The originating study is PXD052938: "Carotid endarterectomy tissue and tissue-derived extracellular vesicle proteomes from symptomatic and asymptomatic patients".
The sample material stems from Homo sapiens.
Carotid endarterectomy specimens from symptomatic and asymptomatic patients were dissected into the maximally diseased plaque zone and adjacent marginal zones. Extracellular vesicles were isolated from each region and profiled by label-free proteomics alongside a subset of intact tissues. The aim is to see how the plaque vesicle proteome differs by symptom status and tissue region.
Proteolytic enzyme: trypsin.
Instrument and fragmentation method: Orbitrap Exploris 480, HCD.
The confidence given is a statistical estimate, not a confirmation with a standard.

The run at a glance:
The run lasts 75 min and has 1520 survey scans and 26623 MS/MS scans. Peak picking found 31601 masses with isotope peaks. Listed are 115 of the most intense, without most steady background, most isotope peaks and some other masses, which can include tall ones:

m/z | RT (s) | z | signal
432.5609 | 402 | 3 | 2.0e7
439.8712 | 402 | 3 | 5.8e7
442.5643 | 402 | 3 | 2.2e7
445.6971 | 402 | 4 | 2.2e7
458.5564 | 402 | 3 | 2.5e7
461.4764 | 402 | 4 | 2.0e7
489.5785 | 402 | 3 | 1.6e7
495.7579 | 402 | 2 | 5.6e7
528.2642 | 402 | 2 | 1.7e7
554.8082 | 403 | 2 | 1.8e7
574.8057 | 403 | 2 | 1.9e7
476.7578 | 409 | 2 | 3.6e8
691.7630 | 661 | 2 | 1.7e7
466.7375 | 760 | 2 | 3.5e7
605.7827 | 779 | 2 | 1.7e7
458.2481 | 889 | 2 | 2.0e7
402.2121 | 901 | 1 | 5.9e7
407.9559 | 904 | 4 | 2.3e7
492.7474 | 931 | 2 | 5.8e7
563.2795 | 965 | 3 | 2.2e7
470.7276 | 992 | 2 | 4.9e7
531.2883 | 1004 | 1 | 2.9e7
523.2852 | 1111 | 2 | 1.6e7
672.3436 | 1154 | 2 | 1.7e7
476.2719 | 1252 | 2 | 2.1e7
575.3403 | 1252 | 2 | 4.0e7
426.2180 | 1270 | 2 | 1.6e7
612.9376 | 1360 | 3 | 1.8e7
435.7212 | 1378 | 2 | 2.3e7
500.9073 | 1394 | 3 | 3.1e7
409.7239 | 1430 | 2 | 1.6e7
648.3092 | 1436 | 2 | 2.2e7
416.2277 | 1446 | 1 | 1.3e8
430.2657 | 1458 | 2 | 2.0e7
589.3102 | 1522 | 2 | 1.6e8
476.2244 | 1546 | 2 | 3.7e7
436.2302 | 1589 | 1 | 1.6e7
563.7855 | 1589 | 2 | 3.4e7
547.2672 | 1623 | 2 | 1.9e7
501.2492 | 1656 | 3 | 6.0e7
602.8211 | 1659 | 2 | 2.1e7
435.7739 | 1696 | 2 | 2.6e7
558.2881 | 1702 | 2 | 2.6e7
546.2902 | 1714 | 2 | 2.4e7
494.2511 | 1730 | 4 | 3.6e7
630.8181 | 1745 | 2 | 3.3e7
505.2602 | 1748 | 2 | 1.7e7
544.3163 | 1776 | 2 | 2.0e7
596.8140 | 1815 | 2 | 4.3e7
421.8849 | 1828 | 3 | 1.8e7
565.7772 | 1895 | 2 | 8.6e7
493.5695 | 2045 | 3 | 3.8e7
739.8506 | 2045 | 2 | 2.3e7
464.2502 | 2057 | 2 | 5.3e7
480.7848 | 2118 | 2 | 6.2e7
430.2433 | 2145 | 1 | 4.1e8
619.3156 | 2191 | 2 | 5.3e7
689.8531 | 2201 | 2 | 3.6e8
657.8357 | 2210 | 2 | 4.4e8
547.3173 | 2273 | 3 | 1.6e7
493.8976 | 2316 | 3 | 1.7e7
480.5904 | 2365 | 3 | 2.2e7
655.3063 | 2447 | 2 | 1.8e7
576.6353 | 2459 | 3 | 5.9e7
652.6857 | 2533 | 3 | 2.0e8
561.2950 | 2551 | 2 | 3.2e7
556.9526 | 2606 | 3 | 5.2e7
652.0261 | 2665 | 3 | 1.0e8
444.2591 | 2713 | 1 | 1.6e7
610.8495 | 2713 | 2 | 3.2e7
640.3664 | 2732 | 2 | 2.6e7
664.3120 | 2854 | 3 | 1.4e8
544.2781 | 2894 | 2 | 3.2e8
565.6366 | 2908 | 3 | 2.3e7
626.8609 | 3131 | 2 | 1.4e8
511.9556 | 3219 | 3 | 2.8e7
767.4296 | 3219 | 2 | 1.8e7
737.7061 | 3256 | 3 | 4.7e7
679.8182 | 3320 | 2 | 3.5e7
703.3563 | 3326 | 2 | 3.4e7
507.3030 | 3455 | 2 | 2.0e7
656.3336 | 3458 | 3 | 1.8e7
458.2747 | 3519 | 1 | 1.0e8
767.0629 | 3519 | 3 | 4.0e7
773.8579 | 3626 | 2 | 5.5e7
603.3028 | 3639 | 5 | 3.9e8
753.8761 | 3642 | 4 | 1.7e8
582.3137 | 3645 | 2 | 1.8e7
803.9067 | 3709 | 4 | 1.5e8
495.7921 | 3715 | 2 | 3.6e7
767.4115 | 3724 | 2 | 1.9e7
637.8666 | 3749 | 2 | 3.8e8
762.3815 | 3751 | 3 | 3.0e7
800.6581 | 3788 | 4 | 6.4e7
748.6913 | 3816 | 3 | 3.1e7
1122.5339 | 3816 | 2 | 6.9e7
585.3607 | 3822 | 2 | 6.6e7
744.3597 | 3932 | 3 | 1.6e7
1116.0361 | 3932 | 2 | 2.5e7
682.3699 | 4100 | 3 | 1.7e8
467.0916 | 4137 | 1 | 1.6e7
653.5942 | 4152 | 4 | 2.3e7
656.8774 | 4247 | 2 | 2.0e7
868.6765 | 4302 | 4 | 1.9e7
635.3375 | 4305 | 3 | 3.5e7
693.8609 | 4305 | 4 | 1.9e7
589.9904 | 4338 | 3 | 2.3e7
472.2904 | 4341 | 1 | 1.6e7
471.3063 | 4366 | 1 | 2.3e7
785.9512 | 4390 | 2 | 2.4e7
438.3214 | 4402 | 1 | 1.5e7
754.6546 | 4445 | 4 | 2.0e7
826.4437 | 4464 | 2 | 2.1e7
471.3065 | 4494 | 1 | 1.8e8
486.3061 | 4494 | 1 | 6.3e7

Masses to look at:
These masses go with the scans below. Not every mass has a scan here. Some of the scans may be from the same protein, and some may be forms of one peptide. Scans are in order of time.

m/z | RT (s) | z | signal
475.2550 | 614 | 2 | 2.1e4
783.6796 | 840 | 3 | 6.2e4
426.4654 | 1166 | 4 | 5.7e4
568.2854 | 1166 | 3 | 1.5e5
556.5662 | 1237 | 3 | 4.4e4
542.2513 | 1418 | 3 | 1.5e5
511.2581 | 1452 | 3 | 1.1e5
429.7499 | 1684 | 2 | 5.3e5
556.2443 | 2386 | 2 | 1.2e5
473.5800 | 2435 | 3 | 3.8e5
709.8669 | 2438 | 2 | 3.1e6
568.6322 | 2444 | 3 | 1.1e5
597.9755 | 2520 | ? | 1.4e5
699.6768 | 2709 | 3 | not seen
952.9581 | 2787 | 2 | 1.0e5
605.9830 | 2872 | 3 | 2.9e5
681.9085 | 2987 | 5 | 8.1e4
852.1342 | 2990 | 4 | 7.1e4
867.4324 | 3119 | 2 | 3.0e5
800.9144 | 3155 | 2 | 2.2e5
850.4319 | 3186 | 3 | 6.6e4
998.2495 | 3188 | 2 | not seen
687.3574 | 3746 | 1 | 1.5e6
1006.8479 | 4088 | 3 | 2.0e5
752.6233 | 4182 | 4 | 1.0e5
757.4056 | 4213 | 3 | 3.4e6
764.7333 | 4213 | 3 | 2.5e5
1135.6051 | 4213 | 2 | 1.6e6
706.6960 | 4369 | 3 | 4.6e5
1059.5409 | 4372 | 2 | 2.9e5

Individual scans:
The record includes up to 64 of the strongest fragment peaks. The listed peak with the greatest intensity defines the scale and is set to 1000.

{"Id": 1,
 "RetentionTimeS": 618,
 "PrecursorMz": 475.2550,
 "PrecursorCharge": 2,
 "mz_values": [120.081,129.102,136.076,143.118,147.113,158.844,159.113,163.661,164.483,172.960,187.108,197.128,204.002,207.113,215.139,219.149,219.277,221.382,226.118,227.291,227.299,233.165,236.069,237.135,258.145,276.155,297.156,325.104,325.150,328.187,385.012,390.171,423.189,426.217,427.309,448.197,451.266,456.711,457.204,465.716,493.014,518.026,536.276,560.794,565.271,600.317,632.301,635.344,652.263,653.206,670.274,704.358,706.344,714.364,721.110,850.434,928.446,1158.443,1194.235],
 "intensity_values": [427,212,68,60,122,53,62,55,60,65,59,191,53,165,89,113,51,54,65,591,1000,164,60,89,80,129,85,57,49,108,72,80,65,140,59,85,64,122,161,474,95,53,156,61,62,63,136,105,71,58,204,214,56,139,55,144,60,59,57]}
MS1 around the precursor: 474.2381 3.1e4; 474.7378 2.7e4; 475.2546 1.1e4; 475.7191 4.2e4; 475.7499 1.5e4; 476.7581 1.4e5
Proposed peptide: VSQVIM(ox)EK
Estimated confidence: highly likely
Competing matches: none found
Source protein: PC4 and SFRS1-interacting protein (PSIP1, O75475)
Identified fragments:
y1-H2O	129.102
y1	147.113
a2	159.113
b2	187.108
y2-H2O	258.145
y2	276.155
b3-H2O	297.156
y3	423.189
y4	536.276
y5	635.344
y7	850.434

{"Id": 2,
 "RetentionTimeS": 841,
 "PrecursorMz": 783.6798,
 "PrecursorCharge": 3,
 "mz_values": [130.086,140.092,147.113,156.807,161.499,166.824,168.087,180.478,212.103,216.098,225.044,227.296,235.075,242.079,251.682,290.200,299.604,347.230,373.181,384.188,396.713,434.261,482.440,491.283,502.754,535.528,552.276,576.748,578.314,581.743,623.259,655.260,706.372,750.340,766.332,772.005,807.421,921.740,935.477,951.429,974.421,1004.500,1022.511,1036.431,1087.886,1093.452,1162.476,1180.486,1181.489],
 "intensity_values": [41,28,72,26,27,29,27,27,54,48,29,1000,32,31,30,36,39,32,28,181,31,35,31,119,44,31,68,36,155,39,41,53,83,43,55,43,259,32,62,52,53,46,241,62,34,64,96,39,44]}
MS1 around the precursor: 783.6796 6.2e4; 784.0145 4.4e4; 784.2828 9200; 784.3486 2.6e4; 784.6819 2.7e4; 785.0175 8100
Proposed peptide: APNTPASGAN(-nh3)GDGSM(ox)SQTQSGSTVK
Estimated confidence: about even
Competing matches: none found
Source protein: Protease 1 (P15636, Achromobacter lyticus), a common contaminant, if the peptide is right
Identified fragments:
y1-NH3	130.086
y1	147.113
internal PN	212.103
internal NT	216.098
internal SM(ox)	235.075
y3	347.230
b4	384.188
y4	434.261
y5	491.283
y10-H2O^2+	502.754
b6	552.276
y6	578.314
y7	706.372
b9-NH3	750.340
y8	807.421
y9	935.477
y21-H2O^2+	974.421
y10-H2O	1004.500
y10	1022.511
b12	1036.431
b13	1093.452
b14-H2O	1162.476
b14	1180.486
b14 iso1	1181.489

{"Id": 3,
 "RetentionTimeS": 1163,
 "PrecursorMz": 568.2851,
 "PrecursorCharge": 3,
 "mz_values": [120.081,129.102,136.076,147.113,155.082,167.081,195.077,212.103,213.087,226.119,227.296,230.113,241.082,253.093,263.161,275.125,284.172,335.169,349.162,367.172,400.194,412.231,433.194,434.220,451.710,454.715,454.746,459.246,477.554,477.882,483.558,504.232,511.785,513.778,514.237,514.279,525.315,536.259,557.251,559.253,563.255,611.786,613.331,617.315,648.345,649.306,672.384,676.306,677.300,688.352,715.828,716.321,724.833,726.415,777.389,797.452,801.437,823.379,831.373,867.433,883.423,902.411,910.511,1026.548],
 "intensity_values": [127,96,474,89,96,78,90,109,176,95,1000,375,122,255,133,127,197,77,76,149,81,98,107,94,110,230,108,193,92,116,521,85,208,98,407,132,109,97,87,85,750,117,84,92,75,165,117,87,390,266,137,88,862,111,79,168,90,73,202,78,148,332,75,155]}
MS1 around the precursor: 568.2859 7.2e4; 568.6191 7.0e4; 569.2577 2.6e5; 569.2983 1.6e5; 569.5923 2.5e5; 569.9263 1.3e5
Proposed peptide: RDQNYPGAIAIHHPN
Estimated confidence: almost certain
Competing matches: none found
Source protein: Protease 1 (P15636, Achromobacter lyticus), a common contaminant
Identified fragments:
imm Y	136.076
y2-H2O	212.103
y2-NH3	213.087
internal PGA	226.119
y2	230.113
y3-H2O	349.162
y3	367.172
b3	400.194
b8^2+	451.710
internal AIHH	459.246
y4	504.232
y10^2+	513.778
b4	514.237
y5	617.315
a5	649.306
b5	677.300
y6	688.352
b14-NH3^2+	777.389
y7	801.437
b7	831.373
b8	902.411
y10	1026.548

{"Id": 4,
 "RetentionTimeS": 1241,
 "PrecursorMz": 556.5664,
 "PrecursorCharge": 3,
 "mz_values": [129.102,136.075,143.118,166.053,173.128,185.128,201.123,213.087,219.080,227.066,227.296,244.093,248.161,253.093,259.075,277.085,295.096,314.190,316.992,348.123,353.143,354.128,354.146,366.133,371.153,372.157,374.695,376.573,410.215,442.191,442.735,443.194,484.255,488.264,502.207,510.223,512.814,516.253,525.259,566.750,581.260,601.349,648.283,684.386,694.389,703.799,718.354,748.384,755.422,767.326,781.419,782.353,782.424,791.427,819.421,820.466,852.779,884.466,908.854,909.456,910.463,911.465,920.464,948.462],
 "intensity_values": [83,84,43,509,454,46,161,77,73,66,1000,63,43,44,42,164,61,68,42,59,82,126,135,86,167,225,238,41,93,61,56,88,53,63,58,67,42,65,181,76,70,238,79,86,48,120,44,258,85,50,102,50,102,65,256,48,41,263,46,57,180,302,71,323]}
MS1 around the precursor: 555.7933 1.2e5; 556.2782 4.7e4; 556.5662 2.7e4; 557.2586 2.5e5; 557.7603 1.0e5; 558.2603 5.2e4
Proposed peptide: EDQYDHLDAADM(ox)TK
Estimated confidence: highly likely
Competing matches: none found
Source protein: Heat shock 70 kDa protein 4 (HSPA4, P34932)
Identified fragments:
y1-H2O	129.102
imm Y	136.075
b2-H2O	227.066
y2	248.161
y4	510.223
y10^2+	566.750
y5	581.260
y11^2+	648.283
y12-NH3^2+	703.799
y7	767.326

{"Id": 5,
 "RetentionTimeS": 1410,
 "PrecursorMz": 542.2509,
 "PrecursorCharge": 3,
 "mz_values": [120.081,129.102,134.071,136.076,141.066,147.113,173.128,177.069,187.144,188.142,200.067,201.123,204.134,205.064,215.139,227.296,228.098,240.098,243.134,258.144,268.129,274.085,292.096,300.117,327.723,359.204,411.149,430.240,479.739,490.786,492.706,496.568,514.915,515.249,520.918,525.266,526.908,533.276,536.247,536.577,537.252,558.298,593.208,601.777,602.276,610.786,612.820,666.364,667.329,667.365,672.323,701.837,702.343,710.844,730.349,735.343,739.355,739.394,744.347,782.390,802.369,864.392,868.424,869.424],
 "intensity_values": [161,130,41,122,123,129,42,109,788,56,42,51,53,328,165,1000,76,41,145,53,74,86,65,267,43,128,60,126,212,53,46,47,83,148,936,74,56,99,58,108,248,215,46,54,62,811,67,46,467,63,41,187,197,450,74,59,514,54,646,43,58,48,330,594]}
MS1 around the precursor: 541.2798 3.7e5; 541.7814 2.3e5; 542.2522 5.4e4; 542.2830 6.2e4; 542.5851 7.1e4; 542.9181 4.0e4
Proposed peptide: M(ox)GSIFDREDQASPR
Estimated confidence: almost certain
Competing matches: none found
Source protein: Smoothelin (SMTN, P53814)
Identified fragments:
imm F	120.081
b2-CH4SO	141.066
a2	177.069
b2	205.064
b3-CH4SO	228.098
internal GSI	258.144
b3-H2O	274.085
b3	292.096
y3	359.204
y4	430.240
y8^2+	479.739
parent-CH4SO^3+	520.918
parent-H2O^3+	536.247
parent-NH3^3+	536.577
y9^2+	537.252
y5	558.298
y10-H2O^2+	601.777
y10-NH3^2+	602.276
y10^2+	610.786
y11^2+	667.329
y12-H2O^2+	701.837
y12-H2O^2+ iso1	702.343
y12^2+	710.844
y13-H2O^2+	730.349
y13^2+	739.355
y7	802.369

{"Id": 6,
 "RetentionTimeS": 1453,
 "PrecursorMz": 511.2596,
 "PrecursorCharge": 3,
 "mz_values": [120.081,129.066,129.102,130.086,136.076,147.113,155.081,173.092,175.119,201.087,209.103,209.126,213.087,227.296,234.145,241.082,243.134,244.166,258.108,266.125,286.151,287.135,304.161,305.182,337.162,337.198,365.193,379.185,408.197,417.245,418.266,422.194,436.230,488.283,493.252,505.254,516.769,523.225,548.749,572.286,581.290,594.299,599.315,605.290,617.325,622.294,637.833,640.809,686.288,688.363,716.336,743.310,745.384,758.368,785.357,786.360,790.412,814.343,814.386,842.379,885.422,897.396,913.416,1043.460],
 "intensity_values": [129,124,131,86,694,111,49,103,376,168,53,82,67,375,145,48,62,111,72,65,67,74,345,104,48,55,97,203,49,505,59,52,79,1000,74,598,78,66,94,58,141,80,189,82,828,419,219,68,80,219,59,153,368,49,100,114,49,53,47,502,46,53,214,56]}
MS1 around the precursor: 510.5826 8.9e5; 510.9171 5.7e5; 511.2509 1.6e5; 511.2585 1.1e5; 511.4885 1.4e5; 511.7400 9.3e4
Proposed peptide: QELEREEEALASK
Estimated confidence: almost certain
Competing matches: none found
Source protein: Smoothelin (SMTN, P53814)
Identified fragments:
y1-H2O	129.102
y1-NH3	130.086
y1	147.113
y2	234.145
b2-NH3	241.082
b2	258.108
y3	305.182
y7-H2O^2+	365.193
y4	418.266
parent-H2O^3+	505.254
y9^2+	516.769
b9-H2O^2+	548.749
y10-H2O^2+	572.286
y10^2+	581.290
b10-H2O^2+	605.290
y11^2+	637.833
b11-H2O^2+	640.809
b7-NH3	897.396
b8	1043.460

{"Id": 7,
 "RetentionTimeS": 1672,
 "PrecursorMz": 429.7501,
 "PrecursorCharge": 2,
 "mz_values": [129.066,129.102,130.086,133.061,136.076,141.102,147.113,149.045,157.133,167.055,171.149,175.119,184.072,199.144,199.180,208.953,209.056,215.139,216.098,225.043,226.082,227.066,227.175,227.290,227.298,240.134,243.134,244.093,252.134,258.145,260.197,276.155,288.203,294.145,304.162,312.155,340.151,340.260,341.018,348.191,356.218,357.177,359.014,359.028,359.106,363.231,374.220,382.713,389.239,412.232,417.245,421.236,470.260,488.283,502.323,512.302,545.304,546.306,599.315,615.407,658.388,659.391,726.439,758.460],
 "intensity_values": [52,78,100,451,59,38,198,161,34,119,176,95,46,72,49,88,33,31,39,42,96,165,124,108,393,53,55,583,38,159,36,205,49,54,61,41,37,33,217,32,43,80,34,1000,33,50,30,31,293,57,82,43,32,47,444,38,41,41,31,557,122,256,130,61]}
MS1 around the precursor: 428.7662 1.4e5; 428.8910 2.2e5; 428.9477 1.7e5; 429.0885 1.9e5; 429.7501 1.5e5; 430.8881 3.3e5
Proposed peptide: DQILLEK
Estimated confidence: more likely than not
Competing matches: none found
Identified fragments:
y1-H2O	129.102
y1-NH3	130.086
y1	147.113
a2	216.098
b2-H2O	226.082
b2-NH3	227.066
b2	244.093
y2-H2O	258.145
y2	276.155
b3-NH3	340.151
internal ILL	340.260
internal LLE	356.218
b3	357.177
y6-H2O^2+	363.231
y3	389.239
parent-NH3^2+	421.236
b4	470.260
y4	502.323
y5	615.407
y6-NH3	726.439

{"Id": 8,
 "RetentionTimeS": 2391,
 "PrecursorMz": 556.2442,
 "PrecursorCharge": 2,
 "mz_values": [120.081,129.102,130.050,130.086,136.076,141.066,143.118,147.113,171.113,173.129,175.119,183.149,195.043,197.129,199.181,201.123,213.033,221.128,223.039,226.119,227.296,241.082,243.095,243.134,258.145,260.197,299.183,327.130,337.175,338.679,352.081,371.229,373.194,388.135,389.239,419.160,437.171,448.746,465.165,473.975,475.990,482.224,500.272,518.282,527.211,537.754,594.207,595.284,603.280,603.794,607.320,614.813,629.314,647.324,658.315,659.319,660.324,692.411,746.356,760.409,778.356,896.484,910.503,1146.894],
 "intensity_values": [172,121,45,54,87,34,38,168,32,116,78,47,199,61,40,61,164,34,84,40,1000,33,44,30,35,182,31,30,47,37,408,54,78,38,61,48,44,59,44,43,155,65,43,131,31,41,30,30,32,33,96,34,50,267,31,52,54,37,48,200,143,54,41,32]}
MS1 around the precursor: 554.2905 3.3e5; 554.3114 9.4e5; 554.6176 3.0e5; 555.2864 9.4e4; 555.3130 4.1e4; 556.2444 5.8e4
Proposed peptide: C(triox)AELEEELK
Estimated confidence: highly likely
Competing matches: none found
Source protein: Tropomyosin alpha-1 chain (TPM1, P09493)
Identified fragments:
y1-H2O	129.102
y1-NH3	130.086
y1	147.113
a2	195.043
b2	223.039
y2	260.197
b3	352.081
y3-H2O	371.229
internal EEE	388.135
y3	389.239
a4	437.171
b4	465.165
y4-H2O	500.272
y4	518.282
b5	594.207
y5-H2O	629.314
y5	647.324
y6	760.409

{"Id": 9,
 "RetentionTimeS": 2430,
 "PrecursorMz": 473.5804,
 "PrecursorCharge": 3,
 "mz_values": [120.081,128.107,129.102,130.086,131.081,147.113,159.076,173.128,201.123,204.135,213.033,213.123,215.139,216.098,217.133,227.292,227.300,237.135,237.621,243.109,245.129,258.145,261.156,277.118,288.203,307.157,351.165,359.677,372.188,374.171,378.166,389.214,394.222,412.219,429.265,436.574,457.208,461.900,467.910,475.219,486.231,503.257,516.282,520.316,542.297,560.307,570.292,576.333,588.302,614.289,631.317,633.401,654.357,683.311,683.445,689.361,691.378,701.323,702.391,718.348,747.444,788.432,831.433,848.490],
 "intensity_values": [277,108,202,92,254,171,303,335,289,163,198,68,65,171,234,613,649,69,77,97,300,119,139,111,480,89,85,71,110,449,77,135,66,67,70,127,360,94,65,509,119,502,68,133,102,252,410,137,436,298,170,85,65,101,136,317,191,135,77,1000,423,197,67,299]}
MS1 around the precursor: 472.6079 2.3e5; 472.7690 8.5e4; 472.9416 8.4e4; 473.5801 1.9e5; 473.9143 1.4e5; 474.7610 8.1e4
Proposed peptide: PFETLLSQNQGGK
Estimated confidence: almost certain
Competing matches: none found
Source protein: Glutathione S-transferase P (GSTP1, P09211)
Identified fragments:
imm F	120.081
y1-H2O	129.102
y1-NH3	130.086
y3^2+	131.081
y1	147.113
internal LS-CO	173.128
internal LS	201.123
y2	204.135
internal TL	215.139
internal SQ	216.098
a2	217.133
internal QN	243.109
b2	245.129
y3	261.156
internal FE	277.118
y7-NH3^2+	351.165
y7^2+	359.677
y4-NH3	372.188
b3	374.171
internal FET	378.166
y4	389.214
b4-H2O	457.208
parent-NH3^3+	467.910
b4	475.219
y5-NH3	486.231
y5	503.257
a5	560.307
b5-H2O	570.292
b5	588.302
y6-NH3	614.289
y6	631.317
y7-NH3	701.323
y7	718.348
y8	831.433

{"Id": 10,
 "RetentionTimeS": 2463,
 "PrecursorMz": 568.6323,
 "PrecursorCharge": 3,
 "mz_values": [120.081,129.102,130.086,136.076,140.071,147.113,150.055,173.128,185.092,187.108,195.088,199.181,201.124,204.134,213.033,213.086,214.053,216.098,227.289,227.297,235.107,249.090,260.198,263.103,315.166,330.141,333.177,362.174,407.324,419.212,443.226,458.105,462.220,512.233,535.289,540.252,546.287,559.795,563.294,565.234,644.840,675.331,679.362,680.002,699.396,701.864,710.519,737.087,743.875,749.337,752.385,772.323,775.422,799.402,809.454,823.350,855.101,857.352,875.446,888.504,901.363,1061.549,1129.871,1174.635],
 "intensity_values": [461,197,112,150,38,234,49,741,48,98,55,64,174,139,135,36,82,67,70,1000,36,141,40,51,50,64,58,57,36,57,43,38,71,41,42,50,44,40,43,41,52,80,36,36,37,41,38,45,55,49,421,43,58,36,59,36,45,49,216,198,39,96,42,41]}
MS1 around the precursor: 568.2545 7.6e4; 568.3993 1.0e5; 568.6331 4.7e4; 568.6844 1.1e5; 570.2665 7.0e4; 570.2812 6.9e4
Proposed peptide: TVTNNLK(cm)SLEAQAEK
Estimated confidence: more likely than not
Competing matches: none found
Source protein: Tropomyosin alpha-1 chain (TPM1, P09493), if the peptide is right
Identified fragments:
y1-H2O	129.102
y1-NH3	130.086
y1	147.113
a2	173.128
b2	201.124
internal VTN	315.166
internal TNN	330.141
internal TNNL	443.226
y5	546.287
y11^2+	644.840
y6	675.331
y12^2+	701.864
y13-NH3^2+	743.875
y13^2+	752.385
y8	875.446
y9	1061.549
y10	1174.635

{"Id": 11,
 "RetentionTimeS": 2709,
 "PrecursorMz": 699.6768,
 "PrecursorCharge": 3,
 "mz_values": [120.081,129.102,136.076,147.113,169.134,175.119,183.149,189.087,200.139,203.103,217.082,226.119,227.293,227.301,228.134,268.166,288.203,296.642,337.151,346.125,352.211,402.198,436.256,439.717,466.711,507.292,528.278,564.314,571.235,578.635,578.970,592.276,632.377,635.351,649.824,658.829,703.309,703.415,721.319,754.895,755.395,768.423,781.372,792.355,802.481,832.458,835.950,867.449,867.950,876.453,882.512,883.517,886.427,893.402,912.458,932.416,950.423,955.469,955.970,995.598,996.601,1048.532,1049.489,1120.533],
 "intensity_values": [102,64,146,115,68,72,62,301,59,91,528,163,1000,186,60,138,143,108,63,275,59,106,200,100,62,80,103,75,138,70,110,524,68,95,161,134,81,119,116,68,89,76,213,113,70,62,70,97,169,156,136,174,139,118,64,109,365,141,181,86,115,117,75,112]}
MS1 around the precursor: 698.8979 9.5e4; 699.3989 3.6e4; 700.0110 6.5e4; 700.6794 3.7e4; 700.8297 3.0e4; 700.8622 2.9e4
Proposed peptide: SEEPGAPLPVAVGTAEPGGSM(ox)K
Estimated confidence: almost certain
Competing matches: none found
Source protein: Smoothelin (SMTN, P53814)
Identified fragments:
y1-H2O	129.102
y1	147.113
a2	189.087
b2	217.082
internal PGA	226.119
internal AVG	228.134
internal PVA	268.166
y6^2+	296.642
b3	346.125
internal PGAPL	436.256
y10-H2O^2+	466.711
y6-CH4SO	528.278
b6	571.235
y6	592.276
y14-H2O^2+	649.824
y14^2+	658.829
y7-H2O	703.309
y7	721.319
y16-H2O^2+	754.895
y16-H2O^2+ iso1	755.395
b8	781.372
y8	792.355
y19-H2O^2+	867.449
y19-H2O^2+ iso1	867.950
y19^2+	876.453
y10-CH4SO	886.427
y9	893.402
y10-H2O	932.416
y10	950.423
b11	1048.532
y11	1049.489
y12	1120.533

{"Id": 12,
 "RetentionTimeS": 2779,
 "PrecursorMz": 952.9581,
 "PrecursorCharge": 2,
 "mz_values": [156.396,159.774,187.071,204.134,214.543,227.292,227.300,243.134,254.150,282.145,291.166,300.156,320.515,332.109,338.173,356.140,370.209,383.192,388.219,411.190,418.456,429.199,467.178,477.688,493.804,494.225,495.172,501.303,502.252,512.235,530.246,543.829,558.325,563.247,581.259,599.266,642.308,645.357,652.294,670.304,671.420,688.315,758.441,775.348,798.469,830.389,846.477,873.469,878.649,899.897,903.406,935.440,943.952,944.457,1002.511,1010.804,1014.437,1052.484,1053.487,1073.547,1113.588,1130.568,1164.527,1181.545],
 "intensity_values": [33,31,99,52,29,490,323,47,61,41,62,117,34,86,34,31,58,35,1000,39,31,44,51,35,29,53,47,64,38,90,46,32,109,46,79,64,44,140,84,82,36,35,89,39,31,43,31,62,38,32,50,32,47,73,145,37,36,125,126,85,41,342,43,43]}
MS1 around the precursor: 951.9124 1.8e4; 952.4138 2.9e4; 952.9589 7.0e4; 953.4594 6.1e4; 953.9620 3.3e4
Proposed peptide: EGLETSASGAEDLSGLPSGK
Estimated confidence: almost certain
Competing matches: none found
Source protein: Aggrecan core protein (ACAN, P16112)
Identified fragments:
b2	187.071
y2	204.134
internal LE	243.134
b3-H2O	282.145
y3	291.166
b3	300.156
y4-H2O	370.209
y4	388.219
b4-H2O	411.190
b4	429.199
y5	501.303
a5	502.252
b5-H2O	512.235
b5	530.246
y6	558.325
b6-H2O	599.266
y7	645.357
b7-H2O	670.304
b7	688.315
y8	758.441
b8	775.348
y9	873.469
b10	903.406
parent-H2O^2+	943.952
parent-H2O^2+ iso1	944.457
y10	1002.511
b11-H2O	1014.437
y11	1073.547
y12	1130.568

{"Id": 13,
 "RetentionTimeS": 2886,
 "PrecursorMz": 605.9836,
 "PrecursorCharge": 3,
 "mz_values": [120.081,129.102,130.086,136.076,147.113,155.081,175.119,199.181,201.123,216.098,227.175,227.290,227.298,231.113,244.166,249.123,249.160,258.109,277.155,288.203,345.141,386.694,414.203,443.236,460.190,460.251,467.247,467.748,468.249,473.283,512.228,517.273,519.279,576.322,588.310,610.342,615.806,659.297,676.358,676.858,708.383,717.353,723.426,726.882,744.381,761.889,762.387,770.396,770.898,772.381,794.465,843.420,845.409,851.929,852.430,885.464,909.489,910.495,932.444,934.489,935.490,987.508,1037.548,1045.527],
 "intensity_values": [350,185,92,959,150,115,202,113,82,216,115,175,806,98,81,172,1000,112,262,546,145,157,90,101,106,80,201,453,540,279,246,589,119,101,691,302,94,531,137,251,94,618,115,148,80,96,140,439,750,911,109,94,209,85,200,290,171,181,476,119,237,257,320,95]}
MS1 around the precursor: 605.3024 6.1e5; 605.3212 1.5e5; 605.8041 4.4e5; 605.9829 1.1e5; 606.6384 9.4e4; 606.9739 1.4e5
Proposed peptide: LYSTSNIQDALHGQLR
Estimated confidence: almost certain
Competing matches: none found
Source protein: Isoform 2 of PDZ and LIM domain protein 3 (PDLIM3, Q53GG5-2) (or a close relative)
Identified fragments:
imm Y	136.076
y1	175.119
a2	249.160
b2	277.155
y2	288.203
y4	473.283
y9^2+	519.279
y5	610.342
y12^2+	676.358
y6	723.426
y13^2+	726.882
y14-NH3^2+	761.889
y14-NH3^2+ iso1	762.387
y14^2+	770.396
y14^2+ iso1	770.898
y7	794.465
y15-NH3^2+	843.420
y15^2+	851.929
y8	909.489
y8 iso1	910.495
y9	1037.548

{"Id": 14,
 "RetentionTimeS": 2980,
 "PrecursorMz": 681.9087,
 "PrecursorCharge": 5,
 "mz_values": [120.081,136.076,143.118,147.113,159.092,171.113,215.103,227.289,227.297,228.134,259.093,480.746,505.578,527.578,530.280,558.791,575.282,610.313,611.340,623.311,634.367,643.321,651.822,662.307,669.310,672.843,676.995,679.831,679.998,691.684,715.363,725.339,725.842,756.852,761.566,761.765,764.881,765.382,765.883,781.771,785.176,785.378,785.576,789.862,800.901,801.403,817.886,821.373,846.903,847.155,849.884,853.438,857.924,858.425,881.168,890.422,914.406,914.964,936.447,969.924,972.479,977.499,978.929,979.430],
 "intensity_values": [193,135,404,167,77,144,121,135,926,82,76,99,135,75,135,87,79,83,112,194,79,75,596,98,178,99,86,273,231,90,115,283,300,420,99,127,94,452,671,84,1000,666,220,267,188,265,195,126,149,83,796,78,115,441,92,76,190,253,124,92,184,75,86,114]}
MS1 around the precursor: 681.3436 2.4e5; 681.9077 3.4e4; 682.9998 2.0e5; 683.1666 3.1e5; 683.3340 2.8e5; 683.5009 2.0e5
Proposed peptide: RAFVHWYVGEGM(ox)EEGEFSEAREDM(ox)AALEK
Estimated confidence: highly likely
Competing matches: none found
Source protein: Tubulin alpha-1A chain (TUBA1A, Q71U36) (or a close relative)
Identified fragments:
imm F	120.081
imm Y	136.076
y1	147.113
imm W	159.092
b7^2+	480.746
b8^2+	530.280
b9^2+	558.791
y10^2+	575.282
b5	611.340
b10^2+	623.311
b11^2+	651.822
b12^2+	725.339
b12^2+ iso1	725.842
y13^2+	756.852
b13^2+	789.862
y15-CH4SO^2+	817.886
y14^2+	821.373
y15^2+	849.884
y8-CH4SO	858.425
y16^2+	914.406
y17-H2O^2+	969.924
y17^2+	978.929
y17^2+ iso1	979.430

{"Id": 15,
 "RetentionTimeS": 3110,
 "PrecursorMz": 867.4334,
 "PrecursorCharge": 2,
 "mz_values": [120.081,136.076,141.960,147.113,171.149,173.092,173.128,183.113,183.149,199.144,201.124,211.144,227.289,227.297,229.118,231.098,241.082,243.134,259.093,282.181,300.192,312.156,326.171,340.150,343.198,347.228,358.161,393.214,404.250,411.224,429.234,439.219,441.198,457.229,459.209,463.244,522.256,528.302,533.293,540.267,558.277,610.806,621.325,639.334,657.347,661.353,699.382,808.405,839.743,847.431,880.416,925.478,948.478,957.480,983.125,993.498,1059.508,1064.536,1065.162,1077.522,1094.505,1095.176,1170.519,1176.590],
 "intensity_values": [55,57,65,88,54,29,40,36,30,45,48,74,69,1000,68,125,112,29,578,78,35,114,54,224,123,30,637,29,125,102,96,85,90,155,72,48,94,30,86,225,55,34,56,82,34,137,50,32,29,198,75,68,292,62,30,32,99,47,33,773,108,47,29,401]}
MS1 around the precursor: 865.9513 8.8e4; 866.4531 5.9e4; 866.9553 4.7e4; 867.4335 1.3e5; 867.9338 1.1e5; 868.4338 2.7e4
Proposed peptide: EEVVTVETWQEGSLK
Estimated confidence: almost certain
Competing matches: none found
Source protein: Glutathione S-transferase P (GSTP1, P09211)
Identified fragments:
y1	147.113
internal VV-CO	171.149
internal VT-CO	173.128
internal VT-H2O	183.113
internal VV	199.144
internal VT	201.124
internal EV	229.118
a2	231.098
b2-H2O	241.082
b2	259.093
internal VVT-H2O	282.181
internal VVT	300.192
b3-H2O	340.150
y3	347.228
b3	358.161
y4	404.250
a4	429.234
b4-H2O	439.219
b4	457.229
y5	533.293
b5-H2O	540.267
b5	558.277
b6	657.347
y6	661.353
y7	847.431
y8	948.478
y9-H2O	1059.508
y9	1077.522
y10	1176.590

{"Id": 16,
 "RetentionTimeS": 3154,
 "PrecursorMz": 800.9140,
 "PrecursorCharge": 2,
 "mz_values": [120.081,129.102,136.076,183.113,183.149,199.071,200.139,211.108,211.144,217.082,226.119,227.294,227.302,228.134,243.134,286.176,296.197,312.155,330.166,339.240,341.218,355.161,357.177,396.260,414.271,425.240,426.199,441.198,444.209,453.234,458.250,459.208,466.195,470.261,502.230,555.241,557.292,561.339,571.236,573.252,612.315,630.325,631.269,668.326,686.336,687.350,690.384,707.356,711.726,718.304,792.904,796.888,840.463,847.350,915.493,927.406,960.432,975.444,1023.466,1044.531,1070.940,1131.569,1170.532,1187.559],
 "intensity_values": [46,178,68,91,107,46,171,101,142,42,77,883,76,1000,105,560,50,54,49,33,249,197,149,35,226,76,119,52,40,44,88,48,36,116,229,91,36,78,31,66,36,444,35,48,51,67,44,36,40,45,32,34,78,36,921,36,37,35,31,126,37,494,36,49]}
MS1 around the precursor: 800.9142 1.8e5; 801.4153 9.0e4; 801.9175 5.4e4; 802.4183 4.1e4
Proposed peptide: INLESEPQEFKPIG
Estimated confidence: almost certain
Competing matches: none found
Source protein: Isoform 2 of PDZ and LIM domain protein 3 (PDLIM3, Q53GG5-2) (or a close relative)
Identified fragments:
imm F	120.081
internal PI-CO	183.149
internal ES-H2O	199.071
a2	200.139
b2-NH3	211.108
internal PI	211.144
internal ES	217.082
internal PQ	226.119
b2	228.134
internal LE	243.134
y3	286.176
internal LES-H2O	312.155
internal LES	330.166
internal KPI	339.240
b3	341.218
internal EPQ	355.161
internal NLE	357.177
y4-H2O	396.260
y4	414.271
internal NLES	444.209
b4-NH3	453.234
y8^2+	458.250
internal LESE	459.208
b4	470.261
internal PQEF	502.230
b5	557.292
y5	561.339
internal PQEFK	630.325
b6-H2O	668.326
b6	686.336
y12^2+	687.350
y6	690.384
y8	915.493
b9-NH3	1023.466
y9	1044.531
y10	1131.569
b10-NH3	1170.532
b10	1187.559

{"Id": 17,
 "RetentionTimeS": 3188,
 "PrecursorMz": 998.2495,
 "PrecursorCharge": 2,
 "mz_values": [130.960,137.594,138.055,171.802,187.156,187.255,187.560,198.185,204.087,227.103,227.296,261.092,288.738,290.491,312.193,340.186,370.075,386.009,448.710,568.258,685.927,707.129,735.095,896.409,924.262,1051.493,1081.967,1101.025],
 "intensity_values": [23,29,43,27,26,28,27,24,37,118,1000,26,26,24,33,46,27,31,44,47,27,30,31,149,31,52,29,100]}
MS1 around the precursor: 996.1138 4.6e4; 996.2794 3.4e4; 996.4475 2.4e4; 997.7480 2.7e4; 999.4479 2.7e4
Proposed peptide: unassigned

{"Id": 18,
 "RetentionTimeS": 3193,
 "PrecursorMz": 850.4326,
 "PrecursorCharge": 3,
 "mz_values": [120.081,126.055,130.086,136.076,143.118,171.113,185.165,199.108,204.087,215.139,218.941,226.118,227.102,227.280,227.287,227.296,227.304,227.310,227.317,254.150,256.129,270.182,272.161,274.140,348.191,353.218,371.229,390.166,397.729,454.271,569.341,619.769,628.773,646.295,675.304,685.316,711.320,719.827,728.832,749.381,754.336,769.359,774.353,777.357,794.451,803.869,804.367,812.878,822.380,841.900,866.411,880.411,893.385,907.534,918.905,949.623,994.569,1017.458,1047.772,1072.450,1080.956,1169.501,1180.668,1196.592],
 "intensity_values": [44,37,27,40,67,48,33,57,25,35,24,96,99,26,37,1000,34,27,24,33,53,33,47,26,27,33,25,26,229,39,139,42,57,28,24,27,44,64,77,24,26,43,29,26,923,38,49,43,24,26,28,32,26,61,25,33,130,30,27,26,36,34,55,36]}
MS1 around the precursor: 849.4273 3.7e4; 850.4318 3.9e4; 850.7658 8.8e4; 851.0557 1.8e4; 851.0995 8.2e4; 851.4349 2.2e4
Proposed peptide: AVTVETSDHDNSLSVSIPQPSPLR
Estimated confidence: highly likely
Competing matches: none found
Source protein: Aggrecan core protein (ACAN, P16112)
Identified fragments:
a2	143.118
b2	171.113
internal PQ	226.118
b3-H2O	254.150
internal SVS-H2O	256.129
b3	272.161
internal SVS	274.140
b4-H2O	353.218
b4	371.229
y7^2+	397.729
y8^2+	454.271
y5	569.341
b12-H2O^2+	619.769
b12^2+	628.773
b13^2+	685.316
b14-H2O^2+	719.827
b14^2+	728.832
b15-H2O^2+	769.359
y7	794.451
b16-H2O^2+	812.878
y8	907.534
y9	994.569
b11	1169.501
y11	1180.668

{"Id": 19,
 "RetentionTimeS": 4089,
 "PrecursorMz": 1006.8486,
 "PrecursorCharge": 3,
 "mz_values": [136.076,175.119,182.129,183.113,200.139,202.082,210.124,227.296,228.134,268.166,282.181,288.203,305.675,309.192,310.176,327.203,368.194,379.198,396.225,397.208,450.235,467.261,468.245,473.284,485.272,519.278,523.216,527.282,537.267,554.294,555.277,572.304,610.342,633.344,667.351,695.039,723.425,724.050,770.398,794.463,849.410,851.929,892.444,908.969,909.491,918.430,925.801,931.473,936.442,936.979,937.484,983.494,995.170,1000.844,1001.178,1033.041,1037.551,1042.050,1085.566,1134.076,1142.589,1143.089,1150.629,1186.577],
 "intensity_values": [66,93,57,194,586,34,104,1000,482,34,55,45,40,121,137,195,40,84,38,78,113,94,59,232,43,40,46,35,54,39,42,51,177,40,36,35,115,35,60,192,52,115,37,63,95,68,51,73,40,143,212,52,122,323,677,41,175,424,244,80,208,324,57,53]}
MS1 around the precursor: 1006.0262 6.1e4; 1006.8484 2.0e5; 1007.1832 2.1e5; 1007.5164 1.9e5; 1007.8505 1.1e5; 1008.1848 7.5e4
Against scan 13, this peptide measures about 1202.60 Da heavier. The peaks in common include scan 13's y5, y6, y7, y8, y9, y9^2+, y14^2+ and y15^2+.
Proposed peptide: QVVSASYNSPIGLYSTSNIQDALHGQLR
Estimated confidence: almost certain
Competing matches: none found
Source protein: Isoform 2 of PDZ and LIM domain protein 3 (PDLIM3, Q53GG5-2) (or a close relative)
Identified fragments:
imm Y	136.076
y1	175.119
a2	200.139
internal NS	202.082
b2-H2O	210.124
b2	228.134
internal PIG	268.166
y2	288.203
y5^2+	305.675
b3-H2O	309.192
b3-NH3	310.176
b3	327.203
b4-H2O	396.225
b4-NH3	397.208
b5-H2O	467.261
b5-NH3	468.245
y4	473.284
b5	485.272
y9^2+	519.278
b6-H2O	554.294
b6-NH3	555.277
b6	572.304
y5	610.342
y12-H2O^2+	667.351
y6	723.425
y14^2+	770.398
y7	794.463
b8	849.410
y15^2+	851.929
y8	909.491
b9-H2O	918.430
b9	936.442
y17^2+	936.979
y17^2+ iso1	937.484
parent-H2O^3+	1000.844
parent-NH3^3+	1001.178
y19-H2O^2+	1033.041
y9	1037.551
y19^2+	1042.050
y20^2+	1085.566
y21-NH3^2+	1134.076
y21^2+	1142.589
y21^2+ iso1	1143.089
y10	1150.629
b12-NH3	1186.577

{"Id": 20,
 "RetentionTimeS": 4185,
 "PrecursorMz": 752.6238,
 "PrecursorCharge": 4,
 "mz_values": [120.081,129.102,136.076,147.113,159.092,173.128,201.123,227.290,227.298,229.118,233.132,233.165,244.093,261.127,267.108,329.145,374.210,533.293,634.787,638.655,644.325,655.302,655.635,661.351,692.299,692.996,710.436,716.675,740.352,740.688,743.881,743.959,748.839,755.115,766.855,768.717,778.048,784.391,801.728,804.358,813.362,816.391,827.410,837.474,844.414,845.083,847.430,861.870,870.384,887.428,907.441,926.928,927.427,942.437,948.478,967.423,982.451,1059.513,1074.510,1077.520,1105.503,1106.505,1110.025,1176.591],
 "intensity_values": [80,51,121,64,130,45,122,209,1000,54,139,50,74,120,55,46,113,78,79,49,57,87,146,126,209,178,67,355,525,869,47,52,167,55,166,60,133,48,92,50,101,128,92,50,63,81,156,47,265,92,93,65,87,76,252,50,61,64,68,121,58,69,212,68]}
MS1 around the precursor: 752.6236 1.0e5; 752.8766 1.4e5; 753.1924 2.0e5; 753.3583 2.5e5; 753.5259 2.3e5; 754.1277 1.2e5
Relative to scan 15, this peptide measures about 1273.61 Da heavier. Shared peaks include that scan's y1, y5, y6, y7, y8, y9 and y10.
Proposed peptide: M(ox)LLADQGQSWKEEVVTVETWQEGSLK
Estimated confidence: highly likely
Competing matches: none found
Source protein: Glutathione S-transferase P (GSTP1, P09211)
Identified fragments:
y1-H2O	129.102
y1	147.113
imm W	159.092
a2	233.132
b2	261.127
b3	374.210
y5	533.293
y6-NH3	644.325
y6	661.351
b13^2+	766.855
b14^2+	816.391
y7	847.430
b16-H2O^2+	907.441
b9-H2O	942.437
y8	948.478
y9-H2O	1059.513
y9	1077.520
y10	1176.591

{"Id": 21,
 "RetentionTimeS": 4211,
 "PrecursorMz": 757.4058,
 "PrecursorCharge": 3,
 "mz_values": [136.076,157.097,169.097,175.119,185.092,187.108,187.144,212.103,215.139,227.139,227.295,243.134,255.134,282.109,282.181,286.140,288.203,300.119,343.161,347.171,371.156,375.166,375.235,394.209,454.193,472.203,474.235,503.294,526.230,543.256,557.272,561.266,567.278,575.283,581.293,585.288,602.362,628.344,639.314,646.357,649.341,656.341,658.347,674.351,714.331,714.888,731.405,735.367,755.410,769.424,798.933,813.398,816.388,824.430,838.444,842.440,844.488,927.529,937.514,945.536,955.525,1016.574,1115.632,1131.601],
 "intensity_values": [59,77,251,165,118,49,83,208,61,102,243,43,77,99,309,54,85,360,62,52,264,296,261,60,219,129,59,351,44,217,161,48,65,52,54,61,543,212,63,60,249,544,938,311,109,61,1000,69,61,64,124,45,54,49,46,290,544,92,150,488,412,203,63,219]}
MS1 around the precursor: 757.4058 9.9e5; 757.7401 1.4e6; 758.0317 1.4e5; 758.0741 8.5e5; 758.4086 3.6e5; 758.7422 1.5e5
Proposed peptide: VSLPNYPAIPSDATLEVQSLR
Estimated confidence: almost certain
Competing matches: none found
Source protein: Aggrecan core protein (ACAN, P16112)
Identified fragments:
imm Y	136.076
internal PS-CO	157.097
b2-H2O	169.097
y1	175.119
internal PS	185.092
b2	187.108
internal TL-CO	187.144
internal PN	212.103
internal TL	215.139
internal LE	243.134
internal PSD-H2O	282.109
b3-H2O	282.181
y2	288.203
internal PSD	300.119
internal PSDA	371.156
internal PNY	375.166
y3	375.235
internal PSDAT	472.203
y4	503.294
internal PNYPA	543.256
internal PAIPSD	581.293
internal PSDATL	585.288
y5	602.362
a6	646.357
y12-H2O^2+	649.341
b6-H2O	656.341
y12^2+	658.347
b6	674.351
y13^2+	714.888
y6	731.405
y15^2+	798.933
b8-H2O	824.430
b8	842.440
y7	844.488
y8-H2O	927.529
b9-H2O	937.514
y8	945.536
b9	955.525
y9	1016.574
y10	1131.601

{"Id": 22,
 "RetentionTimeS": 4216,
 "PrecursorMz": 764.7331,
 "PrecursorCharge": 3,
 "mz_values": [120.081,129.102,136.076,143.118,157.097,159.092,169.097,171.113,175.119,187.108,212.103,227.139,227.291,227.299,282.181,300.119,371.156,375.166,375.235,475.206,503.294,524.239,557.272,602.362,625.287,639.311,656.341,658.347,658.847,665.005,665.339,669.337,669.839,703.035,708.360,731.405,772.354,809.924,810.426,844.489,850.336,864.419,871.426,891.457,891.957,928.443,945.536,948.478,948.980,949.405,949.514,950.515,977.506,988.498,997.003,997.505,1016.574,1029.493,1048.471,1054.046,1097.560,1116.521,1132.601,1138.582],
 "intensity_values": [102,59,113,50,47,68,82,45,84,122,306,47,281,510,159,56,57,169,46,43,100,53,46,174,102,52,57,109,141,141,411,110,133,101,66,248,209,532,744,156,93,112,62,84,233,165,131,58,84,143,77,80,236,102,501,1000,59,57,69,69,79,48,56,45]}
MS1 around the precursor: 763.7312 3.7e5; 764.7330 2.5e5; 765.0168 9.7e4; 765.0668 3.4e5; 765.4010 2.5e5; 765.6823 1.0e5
Proposed peptide: not identified

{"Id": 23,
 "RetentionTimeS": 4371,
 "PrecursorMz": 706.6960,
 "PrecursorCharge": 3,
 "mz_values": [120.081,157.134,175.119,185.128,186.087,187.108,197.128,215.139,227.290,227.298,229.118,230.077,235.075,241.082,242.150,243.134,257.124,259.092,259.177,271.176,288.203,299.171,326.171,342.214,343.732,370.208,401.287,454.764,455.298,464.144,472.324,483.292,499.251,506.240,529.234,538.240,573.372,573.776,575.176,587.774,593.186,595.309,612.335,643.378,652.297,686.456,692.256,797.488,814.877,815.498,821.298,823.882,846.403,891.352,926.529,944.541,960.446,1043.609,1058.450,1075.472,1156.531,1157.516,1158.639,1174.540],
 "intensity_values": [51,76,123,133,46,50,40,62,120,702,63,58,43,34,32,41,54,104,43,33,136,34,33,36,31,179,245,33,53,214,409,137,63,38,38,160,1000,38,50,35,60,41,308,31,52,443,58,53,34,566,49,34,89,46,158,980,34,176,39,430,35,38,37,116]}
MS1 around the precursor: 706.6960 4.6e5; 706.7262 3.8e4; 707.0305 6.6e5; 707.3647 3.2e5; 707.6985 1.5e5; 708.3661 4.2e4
Proposed peptide: LAGQLESM(ox)NDVEELTALLR
Estimated confidence: almost certain
Competing matches: none found
Source protein: Smoothelin (SMTN, P53814)
Identified fragments:
a2	157.134
y1	175.119
b2	185.128
internal GQ	186.087
internal LT-H2O	197.128
internal LT	215.139
internal VE	229.118
internal ND	230.077
internal SM(ox)	235.075
internal EE-H2O	241.082
b3	242.150
internal LE	243.134
internal AGQ	257.124
internal EE	259.092
y2-NH3	271.176
y2	288.203
internal GQL	299.171
a4	342.214
y6^2+	343.732
b4	370.208
y3	401.287
y4-NH3	455.298
internal SM(ox)ND	464.144
y4	472.324
b5	483.292
y5	573.372
b6-NH3	595.309
b6	612.335
y6	686.456
y7-H2O	797.488
y7	815.498
b8	846.403
y8-H2O	926.529
y8	944.541
b9	960.446
y9	1043.609
b10-NH3	1058.450
b10	1075.472
b11-H2O	1156.531
b11-NH3	1157.516
y10	1158.639
b11	1174.540

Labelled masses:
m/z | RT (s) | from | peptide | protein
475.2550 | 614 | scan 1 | VSQVIM(ox)EK | PSIP1
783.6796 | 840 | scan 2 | APNTPASGAN(-nh3)GDGSM(ox)SQTQSGSTVK (uncertain) | Protease 1 (P15636) of Achromobacter lyticus, a contaminant, if the peptide is right
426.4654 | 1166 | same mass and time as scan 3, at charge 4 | RDQNYPGAIAIHHPN | Protease 1 (P15636) of Achromobacter lyticus, a contaminant
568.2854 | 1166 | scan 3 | RDQNYPGAIAIHHPN | Protease 1 (P15636) of Achromobacter lyticus, a contaminant
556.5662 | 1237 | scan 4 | EDQYDHLDAADM(ox)TK | HSPA4
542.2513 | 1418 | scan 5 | M(ox)GSIFDREDQASPR | SMTN
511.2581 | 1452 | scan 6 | QELEREEEALASK | SMTN
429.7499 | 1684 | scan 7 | DQILLEK (uncertain) | -
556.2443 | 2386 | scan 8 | C(triox)AELEEELK | TPM1
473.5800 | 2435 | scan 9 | PFETLLSQNQGGK | GSTP1
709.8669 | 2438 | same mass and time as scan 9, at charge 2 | PFETLLSQNQGGK | GSTP1
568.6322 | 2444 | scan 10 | TVTNNLK(cm)SLEAQAEK (uncertain) | TPM1, if the peptide is right
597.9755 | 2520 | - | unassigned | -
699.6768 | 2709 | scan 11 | SEEPGAPLPVAVGTAEPGGSM(ox)K | SMTN
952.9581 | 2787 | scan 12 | EGLETSASGAEDLSGLPSGK | ACAN
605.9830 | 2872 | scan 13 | LYSTSNIQDALHGQLR | PDLIM3 (or a close relative)
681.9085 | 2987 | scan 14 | RAFVHWYVGEGM(ox)EEGEFSEAREDM(ox)AALEK | TUBA1A (or a close relative)
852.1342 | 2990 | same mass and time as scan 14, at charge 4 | RAFVHWYVGEGM(ox)EEGEFSEAREDM(ox)AALEK | TUBA1A (or a close relative)
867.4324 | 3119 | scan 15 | EEVVTVETWQEGSLK | GSTP1
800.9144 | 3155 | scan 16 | INLESEPQEFKPIG | PDLIM3 (or a close relative)
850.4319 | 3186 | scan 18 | AVTVETSDHDNSLSVSIPQPSPLR | ACAN
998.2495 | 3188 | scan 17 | unassigned | -
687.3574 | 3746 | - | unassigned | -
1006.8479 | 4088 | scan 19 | QVVSASYNSPIGLYSTSNIQDALHGQLR | PDLIM3 (or a close relative)
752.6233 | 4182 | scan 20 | M(ox)LLADQGQSWKEEVVTVETWQEGSLK | GSTP1
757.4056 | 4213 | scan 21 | VSLPNYPAIPSDATLEVQSLR | ACAN
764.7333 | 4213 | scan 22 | unassigned | -
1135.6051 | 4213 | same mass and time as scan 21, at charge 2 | VSLPNYPAIPSDATLEVQSLR | ACAN
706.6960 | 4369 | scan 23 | LAGQLESM(ox)NDVEELTALLR | SMTN
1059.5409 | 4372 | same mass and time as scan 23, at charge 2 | LAGQLESM(ox)NDVEELTALLR | SMTN

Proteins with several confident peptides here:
- Scans 5, 6, 11 and 23: 4 peptides of Smoothelin (SMTN, P53814). These scans cover residues 40-52, 82-100, 437-458 and 718-731 of its 917 residues.
- Scans 9, 15 and 20: 3 peptides of Glutathione S-transferase P (GSTP1, P09211). These scans cover residues 20-45 and 129-141 of its 210 residues.
- Scans 12, 18 and 21: 3 peptides of Aggrecan core protein (ACAN, P16112). These scans cover residues 17-40, 104-124 and 1574-1593 of its 2530 residues.
- Scans 13, 16 and 19: 3 peptides of Isoform 2 of PDZ and LIM domain protein 3 (PDLIM3, Q53GG5-2). These scans cover residues 103-116 and 137-164 of its 316 residues. Each could also come from a close relative.